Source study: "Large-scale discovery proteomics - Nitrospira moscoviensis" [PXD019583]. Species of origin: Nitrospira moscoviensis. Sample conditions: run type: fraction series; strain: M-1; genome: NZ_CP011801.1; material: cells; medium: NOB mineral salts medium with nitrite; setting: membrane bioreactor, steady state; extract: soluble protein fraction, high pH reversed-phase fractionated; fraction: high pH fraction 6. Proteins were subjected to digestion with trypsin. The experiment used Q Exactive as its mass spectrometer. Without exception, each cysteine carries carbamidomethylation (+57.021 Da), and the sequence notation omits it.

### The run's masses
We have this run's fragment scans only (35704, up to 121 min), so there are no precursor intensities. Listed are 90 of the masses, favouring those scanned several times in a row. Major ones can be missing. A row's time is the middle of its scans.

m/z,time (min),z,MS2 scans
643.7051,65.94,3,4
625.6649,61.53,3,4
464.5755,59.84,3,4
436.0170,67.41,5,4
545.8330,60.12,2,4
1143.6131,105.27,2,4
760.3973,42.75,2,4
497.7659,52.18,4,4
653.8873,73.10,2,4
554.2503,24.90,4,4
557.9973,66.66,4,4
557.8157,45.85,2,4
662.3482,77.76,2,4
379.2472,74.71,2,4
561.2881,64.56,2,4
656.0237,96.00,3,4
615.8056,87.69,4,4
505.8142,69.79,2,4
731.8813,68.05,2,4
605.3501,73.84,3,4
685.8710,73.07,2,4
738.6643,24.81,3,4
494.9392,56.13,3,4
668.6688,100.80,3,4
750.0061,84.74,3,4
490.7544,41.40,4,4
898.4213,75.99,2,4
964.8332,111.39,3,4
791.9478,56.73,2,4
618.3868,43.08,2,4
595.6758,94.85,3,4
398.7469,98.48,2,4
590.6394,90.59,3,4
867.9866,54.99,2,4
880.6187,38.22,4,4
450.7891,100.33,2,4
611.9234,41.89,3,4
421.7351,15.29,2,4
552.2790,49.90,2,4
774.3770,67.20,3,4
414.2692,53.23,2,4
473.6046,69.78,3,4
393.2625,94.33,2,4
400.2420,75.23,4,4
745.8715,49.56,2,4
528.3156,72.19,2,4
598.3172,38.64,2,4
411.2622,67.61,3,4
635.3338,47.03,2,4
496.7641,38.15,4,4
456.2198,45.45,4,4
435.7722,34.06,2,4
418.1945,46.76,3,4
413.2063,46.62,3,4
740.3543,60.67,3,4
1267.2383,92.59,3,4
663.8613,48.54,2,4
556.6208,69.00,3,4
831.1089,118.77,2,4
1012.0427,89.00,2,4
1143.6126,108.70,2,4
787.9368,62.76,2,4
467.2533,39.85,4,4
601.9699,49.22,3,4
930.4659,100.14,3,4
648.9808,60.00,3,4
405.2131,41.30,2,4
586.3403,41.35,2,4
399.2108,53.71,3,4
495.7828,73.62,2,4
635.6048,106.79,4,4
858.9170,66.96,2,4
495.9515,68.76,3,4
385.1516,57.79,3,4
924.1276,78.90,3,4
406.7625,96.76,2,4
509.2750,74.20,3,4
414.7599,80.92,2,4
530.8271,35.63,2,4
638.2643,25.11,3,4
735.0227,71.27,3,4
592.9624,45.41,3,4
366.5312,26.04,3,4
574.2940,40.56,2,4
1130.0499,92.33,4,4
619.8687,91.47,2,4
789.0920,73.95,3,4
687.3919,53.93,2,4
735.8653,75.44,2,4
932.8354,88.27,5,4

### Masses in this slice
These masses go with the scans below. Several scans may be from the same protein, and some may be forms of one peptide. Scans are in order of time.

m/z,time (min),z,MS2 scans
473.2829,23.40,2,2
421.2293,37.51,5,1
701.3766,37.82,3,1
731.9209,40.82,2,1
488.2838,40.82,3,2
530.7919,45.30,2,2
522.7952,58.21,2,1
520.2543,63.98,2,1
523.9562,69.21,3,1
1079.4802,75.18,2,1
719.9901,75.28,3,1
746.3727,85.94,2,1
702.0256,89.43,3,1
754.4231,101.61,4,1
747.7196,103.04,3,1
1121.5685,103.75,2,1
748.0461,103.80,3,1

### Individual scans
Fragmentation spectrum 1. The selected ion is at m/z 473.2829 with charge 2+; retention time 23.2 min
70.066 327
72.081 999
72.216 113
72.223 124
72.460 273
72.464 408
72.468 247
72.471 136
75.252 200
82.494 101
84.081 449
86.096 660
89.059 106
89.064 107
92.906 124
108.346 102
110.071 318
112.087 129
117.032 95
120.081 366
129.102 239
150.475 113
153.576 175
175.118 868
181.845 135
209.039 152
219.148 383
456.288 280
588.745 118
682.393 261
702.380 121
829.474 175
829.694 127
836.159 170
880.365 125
Interpreted peaks: none
Possible sequences: not identified

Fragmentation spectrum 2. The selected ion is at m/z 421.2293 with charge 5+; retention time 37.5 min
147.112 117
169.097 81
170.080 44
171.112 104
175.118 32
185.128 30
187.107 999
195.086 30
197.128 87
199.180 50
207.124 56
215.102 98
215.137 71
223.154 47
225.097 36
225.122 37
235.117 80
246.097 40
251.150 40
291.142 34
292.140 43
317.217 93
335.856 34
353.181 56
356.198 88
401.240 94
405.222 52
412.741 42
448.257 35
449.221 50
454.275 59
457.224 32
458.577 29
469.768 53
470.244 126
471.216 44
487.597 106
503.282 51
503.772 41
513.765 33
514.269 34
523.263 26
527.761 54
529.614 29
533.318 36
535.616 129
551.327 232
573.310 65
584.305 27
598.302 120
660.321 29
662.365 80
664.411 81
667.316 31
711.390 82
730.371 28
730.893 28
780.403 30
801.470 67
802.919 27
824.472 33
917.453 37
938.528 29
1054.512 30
Interpreted peaks: 147.112 y1; 171.112 int. GL; 187.107 a2; 195.086 int. HG; 207.124 int. PH-CO; 215.102 b2; 223.154 int. HL-CO; 225.097 int. SH; 235.117 int. PH; 251.150 int. HL; 292.140 int. PHG; 317.217 y3; 401.240 y7²⁺; 405.222 int. LPHG; 454.275 y4; 469.768 y8²⁺; 487.597 y13³⁺; 535.616 y15³⁺; 551.327 y5; 573.310 y16³⁺; 662.365 y12²⁺; 664.411 y6; 730.893 y13²⁺; 801.470 y7; 802.919 y15²⁺; 938.528 y8
Possible sequences:
1. DVGLIGSHGQTVHHLPHGIK [99%]

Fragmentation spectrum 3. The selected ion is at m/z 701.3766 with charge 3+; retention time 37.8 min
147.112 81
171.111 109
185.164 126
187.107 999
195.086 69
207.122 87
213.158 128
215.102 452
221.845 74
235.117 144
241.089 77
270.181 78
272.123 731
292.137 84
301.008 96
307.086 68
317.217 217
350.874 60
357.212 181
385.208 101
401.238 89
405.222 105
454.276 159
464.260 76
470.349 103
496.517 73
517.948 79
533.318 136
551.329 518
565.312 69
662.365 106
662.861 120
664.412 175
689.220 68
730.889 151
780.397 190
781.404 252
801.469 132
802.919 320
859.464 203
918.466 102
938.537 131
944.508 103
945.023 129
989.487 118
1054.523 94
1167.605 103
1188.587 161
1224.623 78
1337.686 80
Same neutral mass as scan 2, at another charge and at about the same time. Shared peaks include that scan's y5, y6, y7, y7²⁺, y8, y12²⁺, y13²⁺ and y15²⁺.
Interpreted peaks: 147.112 y1; 171.111 int. GL; 187.107 a2; 195.086 int. HG; 207.122 int. PH-CO; 215.102 b2; 235.117 int. PH; 270.181 int. VGL; 272.123 b3; 292.137 int. PHG; 317.217 y3; 357.212 a4; 385.208 b4; 401.238 y7²⁺; 405.222 int. LPHG; 454.276 y4; 551.329 y5; 662.365 y12²⁺; 662.861 y12²⁺ M+1; 664.412 y6; 730.889 y13²⁺; 801.469 y7; 802.919 y15²⁺; 859.464 y16²⁺; 938.537 y8; 944.508 y18²⁺
Possible sequences:
1. DVGLIGSHGQTVHHLPHGIK [99%]

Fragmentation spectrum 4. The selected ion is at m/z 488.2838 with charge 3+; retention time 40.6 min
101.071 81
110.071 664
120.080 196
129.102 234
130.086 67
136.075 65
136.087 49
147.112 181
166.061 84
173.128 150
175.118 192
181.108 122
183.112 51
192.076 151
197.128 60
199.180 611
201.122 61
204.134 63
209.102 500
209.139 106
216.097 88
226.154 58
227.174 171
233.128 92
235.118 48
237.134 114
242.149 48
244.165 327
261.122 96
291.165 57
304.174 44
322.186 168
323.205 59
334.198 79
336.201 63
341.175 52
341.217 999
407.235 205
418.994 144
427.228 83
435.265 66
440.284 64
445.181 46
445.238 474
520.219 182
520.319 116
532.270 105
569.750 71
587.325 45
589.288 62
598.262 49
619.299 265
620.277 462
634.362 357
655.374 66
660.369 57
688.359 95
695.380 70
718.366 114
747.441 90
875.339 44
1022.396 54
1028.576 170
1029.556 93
Interpreted peaks: 101.071 Q immonium; 110.071 H immonium; 129.102 y1-H2O; 130.086 y1-NH3; 136.075 Y immonium; 147.112 y1; 199.180 a2; 226.154 y2-H2O; 227.174 b2; 244.165 y2; 322.186 int. LAH; 323.205 y3-H2O; 341.217 y3; 435.265 b4; 440.284 y4; 655.374 y6; 688.359 int. PYLSQV; 695.380 b6; 1028.576 y9
Possible sequences:
1. LLAHPYLSQVPPK [99%]

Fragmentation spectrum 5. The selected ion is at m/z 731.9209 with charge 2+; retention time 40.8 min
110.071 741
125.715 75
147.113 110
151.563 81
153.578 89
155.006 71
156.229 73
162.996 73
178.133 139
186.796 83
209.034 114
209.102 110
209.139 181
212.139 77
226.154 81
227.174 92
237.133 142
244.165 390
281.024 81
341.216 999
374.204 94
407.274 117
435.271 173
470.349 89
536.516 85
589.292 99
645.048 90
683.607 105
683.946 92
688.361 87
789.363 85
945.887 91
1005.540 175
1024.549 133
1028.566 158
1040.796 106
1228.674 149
Same neutral mass as scan 4, at another charge and at about the same time. Shared peaks include that scan's b2, b4, y1, y2, y3 and y9.
Interpreted peaks: 110.071 H immonium; 147.113 y1; 209.102 int. AH; 226.154 y2-H2O; 227.174 b2; 244.165 y2; 341.216 y3; 374.204 int. PYL; 407.274 a4; 435.271 b4; 589.292 int. PYLSQ; 688.361 int. PYLSQV; 1005.540 b9-H2O; 1028.566 y9
Possible sequences:
1. LLAHPYLSQVPPK [90%]

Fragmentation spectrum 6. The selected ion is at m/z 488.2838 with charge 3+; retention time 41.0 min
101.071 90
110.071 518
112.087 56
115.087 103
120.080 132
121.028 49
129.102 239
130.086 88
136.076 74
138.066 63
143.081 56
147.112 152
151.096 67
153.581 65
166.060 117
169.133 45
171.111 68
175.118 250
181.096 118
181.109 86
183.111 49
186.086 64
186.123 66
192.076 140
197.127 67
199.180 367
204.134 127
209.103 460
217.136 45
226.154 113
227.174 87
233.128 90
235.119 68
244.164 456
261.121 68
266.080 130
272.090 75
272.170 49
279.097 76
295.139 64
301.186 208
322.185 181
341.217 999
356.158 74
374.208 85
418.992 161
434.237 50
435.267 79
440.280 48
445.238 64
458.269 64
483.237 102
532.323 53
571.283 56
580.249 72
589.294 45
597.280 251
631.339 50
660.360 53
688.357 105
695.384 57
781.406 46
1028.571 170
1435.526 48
Same precursor as scan 4 and at about the same time. The peaks in common include scan 4's b2, b4, b6, y1, y2, y3, y4 and y9.
Interpreted peaks: 101.071 Q immonium; 110.071 H immonium; 129.102 y1-H2O; 130.086 y1-NH3; 136.076 Y immonium; 147.112 y1; 171.111 y3²⁺; 199.180 a2; 226.154 y2-H2O; 227.174 b2; 244.164 y2; 322.185 int. LAH; 341.217 y3; 374.208 int. PYL; 435.267 b4; 440.280 y4; 532.323 b5; 589.294 int. PYLSQ; 695.384 b6; 1028.571 y9
Possible sequences:
1. LLAHPYLSQVPPK [99%]

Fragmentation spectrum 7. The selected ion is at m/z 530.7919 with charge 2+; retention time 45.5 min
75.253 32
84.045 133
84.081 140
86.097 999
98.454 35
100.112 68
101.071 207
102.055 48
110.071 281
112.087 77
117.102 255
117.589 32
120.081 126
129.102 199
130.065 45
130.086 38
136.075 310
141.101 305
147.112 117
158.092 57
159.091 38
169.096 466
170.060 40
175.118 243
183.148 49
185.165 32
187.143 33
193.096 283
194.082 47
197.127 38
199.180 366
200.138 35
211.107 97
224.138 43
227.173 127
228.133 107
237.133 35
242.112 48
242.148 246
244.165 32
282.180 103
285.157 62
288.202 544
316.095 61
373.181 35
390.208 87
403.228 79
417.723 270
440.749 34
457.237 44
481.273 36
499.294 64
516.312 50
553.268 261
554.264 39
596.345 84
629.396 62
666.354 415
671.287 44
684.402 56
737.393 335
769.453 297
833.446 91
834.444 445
Interpreted peaks: 84.045 Q-NH3 immonium; 86.097 L/I immonium; 101.071 Q immonium; 112.087 R-NH3 immonium; 158.092 y1-NH3; 175.118 y1; 200.138 a2; 211.107 b2-NH3; 228.133 b2; 285.157 b3; 288.202 y2; 403.228 y3; 481.273 b5-CH4SO; 516.312 y4; 629.396 y5; 769.453 y7-CH4SO; 833.446 y7
Possible sequences:
1. VQGM[+15.9949]ILDLR [99%]
Apparently also in the isolation window: ILPALYSQR (2+), giving 227.173 b2; 390.208 y3; 553.268 y4; 666.354 y5; 737.393 y6; 834.444 y7

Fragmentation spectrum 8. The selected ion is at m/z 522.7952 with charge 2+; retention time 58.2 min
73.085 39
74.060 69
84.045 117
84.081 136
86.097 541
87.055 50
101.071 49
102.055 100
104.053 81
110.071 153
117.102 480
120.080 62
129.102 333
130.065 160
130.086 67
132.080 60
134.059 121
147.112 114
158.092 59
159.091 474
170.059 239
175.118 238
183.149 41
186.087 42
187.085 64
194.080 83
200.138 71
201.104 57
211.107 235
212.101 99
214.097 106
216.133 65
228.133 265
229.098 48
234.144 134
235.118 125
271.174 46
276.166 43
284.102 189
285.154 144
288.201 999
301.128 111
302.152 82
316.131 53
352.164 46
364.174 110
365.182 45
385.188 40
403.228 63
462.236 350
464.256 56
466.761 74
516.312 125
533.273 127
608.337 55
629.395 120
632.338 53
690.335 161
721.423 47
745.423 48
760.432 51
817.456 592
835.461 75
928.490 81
Compared with scan 7, this peptide measures about 15.99 Da lighter. Recurring here: scan 7's b2, b3, y1, y2, y3, y4 and y5. Shifted by that mass: scan 7's y7 to 817.456.
Interpreted peaks: 84.045 Q-NH3 immonium; 86.097 L/I immonium; 101.071 Q immonium; 104.053 M immonium; 158.092 y1-NH3; 175.118 y1; 186.087 int. QG; 200.138 a2; 211.107 b2-NH3; 228.133 b2; 271.174 y2-NH3; 285.154 b3; 288.201 y2; 302.152 int. GMI; 403.228 y3; 464.256 y8-H2O²⁺; 516.312 y4; 629.395 y5; 760.432 y6; 817.456 y7; 928.490 y8-NH3
Possible sequences:
1. VQGMILDLR [99%]

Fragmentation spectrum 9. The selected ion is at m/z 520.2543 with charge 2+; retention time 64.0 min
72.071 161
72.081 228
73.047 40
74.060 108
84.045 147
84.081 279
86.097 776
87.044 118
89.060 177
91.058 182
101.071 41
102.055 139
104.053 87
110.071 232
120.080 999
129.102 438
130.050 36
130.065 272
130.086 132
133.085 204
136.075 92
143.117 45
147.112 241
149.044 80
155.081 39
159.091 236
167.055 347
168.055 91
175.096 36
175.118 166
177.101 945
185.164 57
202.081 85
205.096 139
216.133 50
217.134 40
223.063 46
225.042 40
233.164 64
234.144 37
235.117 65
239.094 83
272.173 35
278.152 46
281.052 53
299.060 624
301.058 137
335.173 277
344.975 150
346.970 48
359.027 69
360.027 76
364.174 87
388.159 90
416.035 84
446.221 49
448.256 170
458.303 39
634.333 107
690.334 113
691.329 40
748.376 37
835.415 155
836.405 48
Interpreted peaks: 84.081 K-NH3 immonium; 86.097 L/I immonium; 104.053 M immonium; 120.080 F immonium; 129.102 y1-H2O; 130.086 y1-NH3; 147.112 y1; 159.091 W immonium; 177.101 a2; 202.081 int. SN; 205.096 b2; 278.152 y2; 335.173 y3; 388.159 b4-H2O; 448.256 y4; 634.333 y5; 748.376 y6; 835.415 y7
Possible sequences:
1. GFSNWIGMK [99%]

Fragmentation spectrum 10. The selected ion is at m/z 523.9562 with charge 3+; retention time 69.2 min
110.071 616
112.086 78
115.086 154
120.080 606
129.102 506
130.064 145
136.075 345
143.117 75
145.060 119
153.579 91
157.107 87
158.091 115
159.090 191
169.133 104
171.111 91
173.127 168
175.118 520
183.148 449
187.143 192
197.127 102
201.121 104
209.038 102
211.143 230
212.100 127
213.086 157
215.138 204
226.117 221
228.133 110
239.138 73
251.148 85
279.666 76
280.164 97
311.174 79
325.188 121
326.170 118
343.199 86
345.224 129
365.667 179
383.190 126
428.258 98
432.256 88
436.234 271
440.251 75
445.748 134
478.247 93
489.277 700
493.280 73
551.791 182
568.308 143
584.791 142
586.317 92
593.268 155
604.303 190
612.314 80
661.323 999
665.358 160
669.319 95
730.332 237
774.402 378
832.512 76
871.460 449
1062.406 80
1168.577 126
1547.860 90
Interpreted peaks: 112.086 R-NH3 immonium; 145.060 b2; 157.107 y1-H2O; 158.091 y1-NH3; 175.118 y1; 226.117 b3-H2O; 325.188 int. QTI-H2O; 343.199 int. QTI; 345.224 y3; 383.190 int. PLGD; 432.256 y4; 436.234 y9²⁺; 489.277 y5; 568.308 b6-H2O; 586.317 b6; 604.303 y6; 661.323 y7; 774.402 y8; 871.460 y9
Possible sequences:
1. GSVQTILPLGDGSGLR [99%]

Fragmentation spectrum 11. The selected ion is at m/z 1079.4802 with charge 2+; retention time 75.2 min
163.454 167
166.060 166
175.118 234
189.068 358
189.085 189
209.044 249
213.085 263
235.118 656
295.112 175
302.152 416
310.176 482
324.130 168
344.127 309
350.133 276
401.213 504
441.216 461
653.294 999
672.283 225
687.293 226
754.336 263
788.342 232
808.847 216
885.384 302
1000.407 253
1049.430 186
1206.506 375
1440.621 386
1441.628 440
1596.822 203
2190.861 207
Interpreted peaks: 189.068 b2; 189.085 int. ST; 213.085 int. DP; 235.118 int. PH; 295.112 int. YM; 302.152 b3; 310.176 y2; 344.127 int. PDM; 441.216 y3; 653.294 y5; 672.283 y11²⁺; 687.293 int. PHSAYM; 754.336 y6; 885.384 y7; 1206.506 y10; 1440.621 y12; 1441.628 y12 M+1
Possible sequences:
1. GMLSTLDPHSAYMTPDMYK [99%]

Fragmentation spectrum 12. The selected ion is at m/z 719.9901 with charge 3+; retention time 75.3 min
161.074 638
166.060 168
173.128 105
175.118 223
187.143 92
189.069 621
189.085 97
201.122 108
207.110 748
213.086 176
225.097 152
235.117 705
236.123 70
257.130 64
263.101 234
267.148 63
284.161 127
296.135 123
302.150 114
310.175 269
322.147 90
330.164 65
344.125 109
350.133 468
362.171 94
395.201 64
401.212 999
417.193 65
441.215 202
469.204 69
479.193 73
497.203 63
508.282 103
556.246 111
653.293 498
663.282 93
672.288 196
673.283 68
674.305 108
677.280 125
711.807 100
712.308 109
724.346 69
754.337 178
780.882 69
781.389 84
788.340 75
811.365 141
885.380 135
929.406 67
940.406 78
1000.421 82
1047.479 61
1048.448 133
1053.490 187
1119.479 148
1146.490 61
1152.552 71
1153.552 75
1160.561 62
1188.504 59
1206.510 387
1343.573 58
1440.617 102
The same neutral mass as scan 11, in a different charge state and at about the same time. The peaks in common include scan 11's y2, y3, y5, y6, y7, y10, y11²⁺ and y12.
Interpreted peaks: 161.074 a2; 189.069 b2; 296.135 int. HSA; 302.150 b3; 310.175 y2; 322.147 int. PHS; 330.164 int. TLD; 344.125 int. PDM; 417.193 int. STLD; 441.215 y3; 556.246 y4; 653.293 y5; 663.282 y11-H2O²⁺; 672.288 y11²⁺; 711.807 y12-H2O²⁺; 712.308 y12-NH3²⁺; 754.337 y6; 885.380 y7; 1048.448 y8; 1119.479 y9; 1188.504 y10-H2O; 1206.510 y10; 1343.573 y11; 1440.617 y12
Possible sequences:
1. GMLSTLDPHSAYMTPDMYK [99%]
Apparently also in the isolation window: SFDFVIASHVLEHSADPER (3+), giving 175.118 y1; 350.133 b3; 401.212 y3; 497.203 b4; 674.305 y6; 811.365 y7; 940.406 y8; 1053.490 y9; 1152.552 y10

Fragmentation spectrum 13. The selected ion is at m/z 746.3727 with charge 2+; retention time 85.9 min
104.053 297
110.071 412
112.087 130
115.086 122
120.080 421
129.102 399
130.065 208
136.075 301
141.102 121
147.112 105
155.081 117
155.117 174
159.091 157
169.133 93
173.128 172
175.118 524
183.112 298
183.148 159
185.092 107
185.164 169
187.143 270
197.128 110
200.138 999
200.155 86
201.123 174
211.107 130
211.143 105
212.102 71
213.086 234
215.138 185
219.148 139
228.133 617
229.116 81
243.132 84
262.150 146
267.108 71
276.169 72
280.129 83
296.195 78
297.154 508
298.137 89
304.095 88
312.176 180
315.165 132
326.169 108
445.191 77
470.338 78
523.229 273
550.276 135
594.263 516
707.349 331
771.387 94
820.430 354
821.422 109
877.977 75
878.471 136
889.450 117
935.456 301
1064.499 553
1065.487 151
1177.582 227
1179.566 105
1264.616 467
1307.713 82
Interpreted peaks: 112.087 R-NH3 immonium; 173.128 int. LS-CO; 175.118 y1; 183.112 int. LS-H2O; 200.138 a2; 201.123 int. LS; 211.107 b2-NH3; 215.138 int. IE-CO; 228.133 b2; 229.116 int. DL; 243.132 int. IE; 262.150 y2; 297.154 b3-H2O; 298.137 b3-NH3; 315.165 b3; 445.191 int. SIED; 523.229 y4; 594.263 y5; 707.349 y6; 820.430 y7; 935.456 y8; 1064.499 y9; 1177.582 y10; 1264.616 y11
Possible sequences:
1. NLSIEDLLATCSR [99%]

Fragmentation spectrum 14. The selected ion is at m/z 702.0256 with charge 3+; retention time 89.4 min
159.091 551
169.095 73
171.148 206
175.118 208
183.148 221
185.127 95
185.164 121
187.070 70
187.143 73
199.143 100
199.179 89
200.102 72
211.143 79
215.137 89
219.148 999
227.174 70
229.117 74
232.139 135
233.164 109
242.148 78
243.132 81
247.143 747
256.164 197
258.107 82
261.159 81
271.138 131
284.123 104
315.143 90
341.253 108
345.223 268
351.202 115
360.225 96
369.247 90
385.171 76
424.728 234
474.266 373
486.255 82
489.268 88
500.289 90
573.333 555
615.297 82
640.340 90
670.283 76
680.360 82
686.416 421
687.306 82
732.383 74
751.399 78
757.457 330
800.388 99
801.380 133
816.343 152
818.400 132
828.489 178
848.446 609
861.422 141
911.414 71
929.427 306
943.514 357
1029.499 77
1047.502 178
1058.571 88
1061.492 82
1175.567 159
Interpreted peaks: 171.148 a2; 175.118 y1; 199.143 b2; 232.139 y2; 256.164 b3; 258.107 int. DAA; 341.253 a4; 345.223 y3; 369.247 b4; 474.266 y4; 500.289 b5; 573.333 y5; 686.416 y6; 757.457 y7; 828.489 y8; 943.514 y9; 1061.492 b12
Possible sequences:
1. VVGLMSGTSGDGVDAALVEIGR with an M+1 precursor [99%]

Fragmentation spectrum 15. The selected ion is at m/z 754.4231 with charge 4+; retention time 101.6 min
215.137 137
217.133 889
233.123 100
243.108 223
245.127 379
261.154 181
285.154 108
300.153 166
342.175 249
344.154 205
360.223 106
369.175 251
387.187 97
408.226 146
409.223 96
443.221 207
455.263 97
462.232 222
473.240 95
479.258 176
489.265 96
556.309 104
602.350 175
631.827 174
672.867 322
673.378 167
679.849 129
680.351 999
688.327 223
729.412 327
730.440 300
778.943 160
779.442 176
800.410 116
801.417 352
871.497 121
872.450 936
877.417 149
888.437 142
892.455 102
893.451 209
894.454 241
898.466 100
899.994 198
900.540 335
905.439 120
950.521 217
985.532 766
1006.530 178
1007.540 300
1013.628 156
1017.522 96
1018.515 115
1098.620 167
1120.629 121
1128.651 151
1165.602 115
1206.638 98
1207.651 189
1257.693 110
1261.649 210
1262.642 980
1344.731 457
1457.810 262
Interpreted peaks: none
Possible sequences: no reliable match
Seems to contain ions of: DALSLLDQAVAFGGK (2+), giving 261.154 y3; 300.153 b3; 387.187 b4; 408.226 y4; 479.258 y5; 892.455 y9

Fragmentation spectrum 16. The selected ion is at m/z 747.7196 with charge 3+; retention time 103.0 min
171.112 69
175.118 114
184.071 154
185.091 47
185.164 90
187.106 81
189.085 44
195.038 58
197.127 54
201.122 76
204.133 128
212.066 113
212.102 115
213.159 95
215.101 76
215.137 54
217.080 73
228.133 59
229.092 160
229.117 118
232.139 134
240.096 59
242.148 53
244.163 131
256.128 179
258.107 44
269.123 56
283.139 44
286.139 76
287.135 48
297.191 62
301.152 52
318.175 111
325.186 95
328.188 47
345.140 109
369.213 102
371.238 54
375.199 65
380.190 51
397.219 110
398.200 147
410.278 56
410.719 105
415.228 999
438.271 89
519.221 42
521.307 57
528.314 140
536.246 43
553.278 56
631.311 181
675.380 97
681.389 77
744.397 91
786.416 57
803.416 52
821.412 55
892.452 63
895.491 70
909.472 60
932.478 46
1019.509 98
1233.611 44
Interpreted peaks: 171.112 int. GL; 187.106 y2-NH3; 189.085 int. SE-CO; 197.127 int. LT-H2O; 204.133 y2; 212.066 b2-NH3; 212.102 int. NP; 215.101 int. VD; 215.137 int. LT; 217.080 int. SE; 228.133 int. GGL; 229.092 b2; 240.096 int. EQ-H2O; 242.148 int. AAV; 258.107 int. EQ; 269.123 int. NPG; 286.139 int. AVD; 301.152 y3-NH3; 318.175 y3; 325.186 int. LPN; 345.140 int. SEQ; 397.219 y4-H2O; 398.200 y4-NH3; 415.228 y4; 438.271 int. PGGLL; 528.314 y5; 536.246 b6-NH3; 675.380 y6; 786.416 y7-NH3; 821.412 b9-NH3; 892.452 b10-NH3; 909.472 b10; 932.478 y8; 1019.509 y9; 1233.611 y11
Possible sequences:
1. NNPGGLLTAAVDVSEQFLPNGK [99%]

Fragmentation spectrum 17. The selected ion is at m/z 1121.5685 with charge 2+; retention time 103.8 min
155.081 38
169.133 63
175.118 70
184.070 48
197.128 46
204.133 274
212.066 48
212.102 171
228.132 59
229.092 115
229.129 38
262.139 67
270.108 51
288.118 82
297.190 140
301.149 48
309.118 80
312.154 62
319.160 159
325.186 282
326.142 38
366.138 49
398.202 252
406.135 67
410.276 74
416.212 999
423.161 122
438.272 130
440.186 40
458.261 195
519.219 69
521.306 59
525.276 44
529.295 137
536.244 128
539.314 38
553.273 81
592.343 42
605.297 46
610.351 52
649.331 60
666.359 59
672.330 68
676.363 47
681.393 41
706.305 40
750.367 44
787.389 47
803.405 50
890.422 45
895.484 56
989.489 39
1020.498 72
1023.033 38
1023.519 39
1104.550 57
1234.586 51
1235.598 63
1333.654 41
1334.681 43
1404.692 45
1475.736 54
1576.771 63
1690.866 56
Against scan 16, the neutral mass is about 0.99 Da heavier. Shared peaks include that scan's b2 and y2. Moved by the same mass: that scan's y3 to 319.160, y4 to 416.212, y5 to 529.295, y6 to 676.363, y9 to 1020.498.
Interpreted peaks: 155.081 int. PG; 204.133 y2; 212.066 b2-NH3; 212.102 int. NP; 228.132 int. GGL; 229.092 b2; 270.108 int. PN[+0.9840]G; 301.149 y3-H2O; 309.118 b3-NH3; 319.160 y3; 325.186 int. PGGL; 326.142 b3; 366.138 b4-NH3; 398.202 y4-H2O; 416.212 y4; 423.161 b5-NH3; 440.186 b5; 525.276 a6; 529.295 y5; 536.244 b6-NH3; 539.314 int. PGGLLT; 553.273 b6; 649.331 b7-NH3; 666.359 b7; 676.363 y6; 750.367 b8-NH3; 787.389 y7-NH3; 1020.498 y9; 1234.586 y11; 1235.598 y11 M+1; 1333.654 y12; 1404.692 y13; 1475.736 y14; 1576.771 y15
Possible sequences:
1. NNPGGLLTAAVDVSEQFLPN[+0.9840]GK [99%]

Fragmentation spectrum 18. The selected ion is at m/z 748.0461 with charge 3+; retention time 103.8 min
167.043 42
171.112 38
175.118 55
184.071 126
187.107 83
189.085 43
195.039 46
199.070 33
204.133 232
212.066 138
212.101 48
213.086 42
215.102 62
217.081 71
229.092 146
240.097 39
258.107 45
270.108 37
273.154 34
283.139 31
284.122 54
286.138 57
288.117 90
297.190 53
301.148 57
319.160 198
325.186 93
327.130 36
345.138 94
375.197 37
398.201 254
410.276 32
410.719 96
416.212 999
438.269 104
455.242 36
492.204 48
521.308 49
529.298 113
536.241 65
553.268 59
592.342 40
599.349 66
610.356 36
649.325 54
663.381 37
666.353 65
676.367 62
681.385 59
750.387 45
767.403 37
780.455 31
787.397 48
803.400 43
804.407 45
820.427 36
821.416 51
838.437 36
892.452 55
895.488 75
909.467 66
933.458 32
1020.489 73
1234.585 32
The same neutral mass as scan 17, in a different charge state and at about the same time. Recurring here: scan 17's b7, y2, y3, y4, y5, y6, y9 and y11.
Interpreted peaks: 171.112 int. GL; 187.107 y2-NH3; 189.085 int. SE-CO; 199.070 int. SE-H2O; 204.133 y2; 212.066 b2-NH3; 212.101 int. NP; 213.086 int. PN[+0.9840]; 215.102 int. VD; 217.081 int. SE; 229.092 b2; 240.097 int. EQ-H2O; 258.107 int. EQ; 270.108 int. PN[+0.9840]G; 286.138 int. AVD; 301.148 y3-H2O; 319.160 y3; 325.186 int. PGGL; 327.130 int. SEQ-H2O; 345.138 int. SEQ; 398.201 y4-H2O; 416.212 y4; 438.269 int. PGGLL; 492.204 int. SEQF; 529.298 y5; 536.241 b6-NH3; 553.268 b6; 649.325 b7-NH3; 666.353 b7; 676.367 y6; 750.387 b8-NH3; 767.403 b8; 787.397 y7-NH3; 804.407 y7; 820.427 b9-H2O; 821.416 b9-NH3; 838.437 b9; 892.452 b10-NH3; 909.467 b10; 933.458 y8; 1020.489 y9; 1234.585 y11
Possible sequences:
1. NNPGGLLTAAVDVSEQFLPN[+0.9840]GK [99%]

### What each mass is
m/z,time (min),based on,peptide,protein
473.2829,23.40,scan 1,unassigned,-
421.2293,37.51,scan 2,DVGLIGSHGQTVHHLPHGIK,anmK
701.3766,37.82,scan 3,DVGLIGSHGQTVHHLPHGIK,anmK
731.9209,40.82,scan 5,LLAHPYLSQVPPK,anmK
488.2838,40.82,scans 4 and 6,LLAHPYLSQVPPK,anmK
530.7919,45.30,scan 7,VQGM[+15.9949]ILDLR,ctpA
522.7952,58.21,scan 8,VQGMILDLR,ctpA
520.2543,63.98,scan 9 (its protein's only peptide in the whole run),GFSNWIGMK,EfeO-type cupredoxin-like domain-containing protein (A0A0K2GHR1) (rests on one peptide)
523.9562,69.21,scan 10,GSVQTILPLGDGSGLR,ctpA
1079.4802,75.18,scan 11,GMLSTLDPHSAYMTPDMYK,ctpA
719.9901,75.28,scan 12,GMLSTLDPHSAYMTPDMYK,ctpA
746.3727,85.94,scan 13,NLSIEDLLATCSR,anmK
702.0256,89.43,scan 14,VVGLMSGTSGDGVDAALVEIGR with an M+1 precursor,anmK
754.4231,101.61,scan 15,unassigned,-
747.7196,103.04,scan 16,NNPGGLLTAAVDVSEQFLPNGK,ctpA
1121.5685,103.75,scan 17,NNPGGLLTAAVDVSEQFLPN[+0.9840]GK,ctpA
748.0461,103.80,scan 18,NNPGGLLTAAVDVSEQFLPN[+0.9840]GK,ctpA

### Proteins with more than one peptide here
- Scans 2, 3, 4, 5, 6, 13 and 14: 4 peptides of Anhydro-N-acetylmuramic acid kinase (anmK, A0A0K2G7A3). These scans cover residues 3-24, 89-108, 238-250 and 273-285 of its 398 residues.
- Scans 7, 8, 10, 11, 12, 16, 17 and 18: 4 peptides of Carboxy-terminal-processing protease (ctpA, A0A0K2GG72). These scans cover residues 73-91, 228-258 and 322-337 of its 442 residues.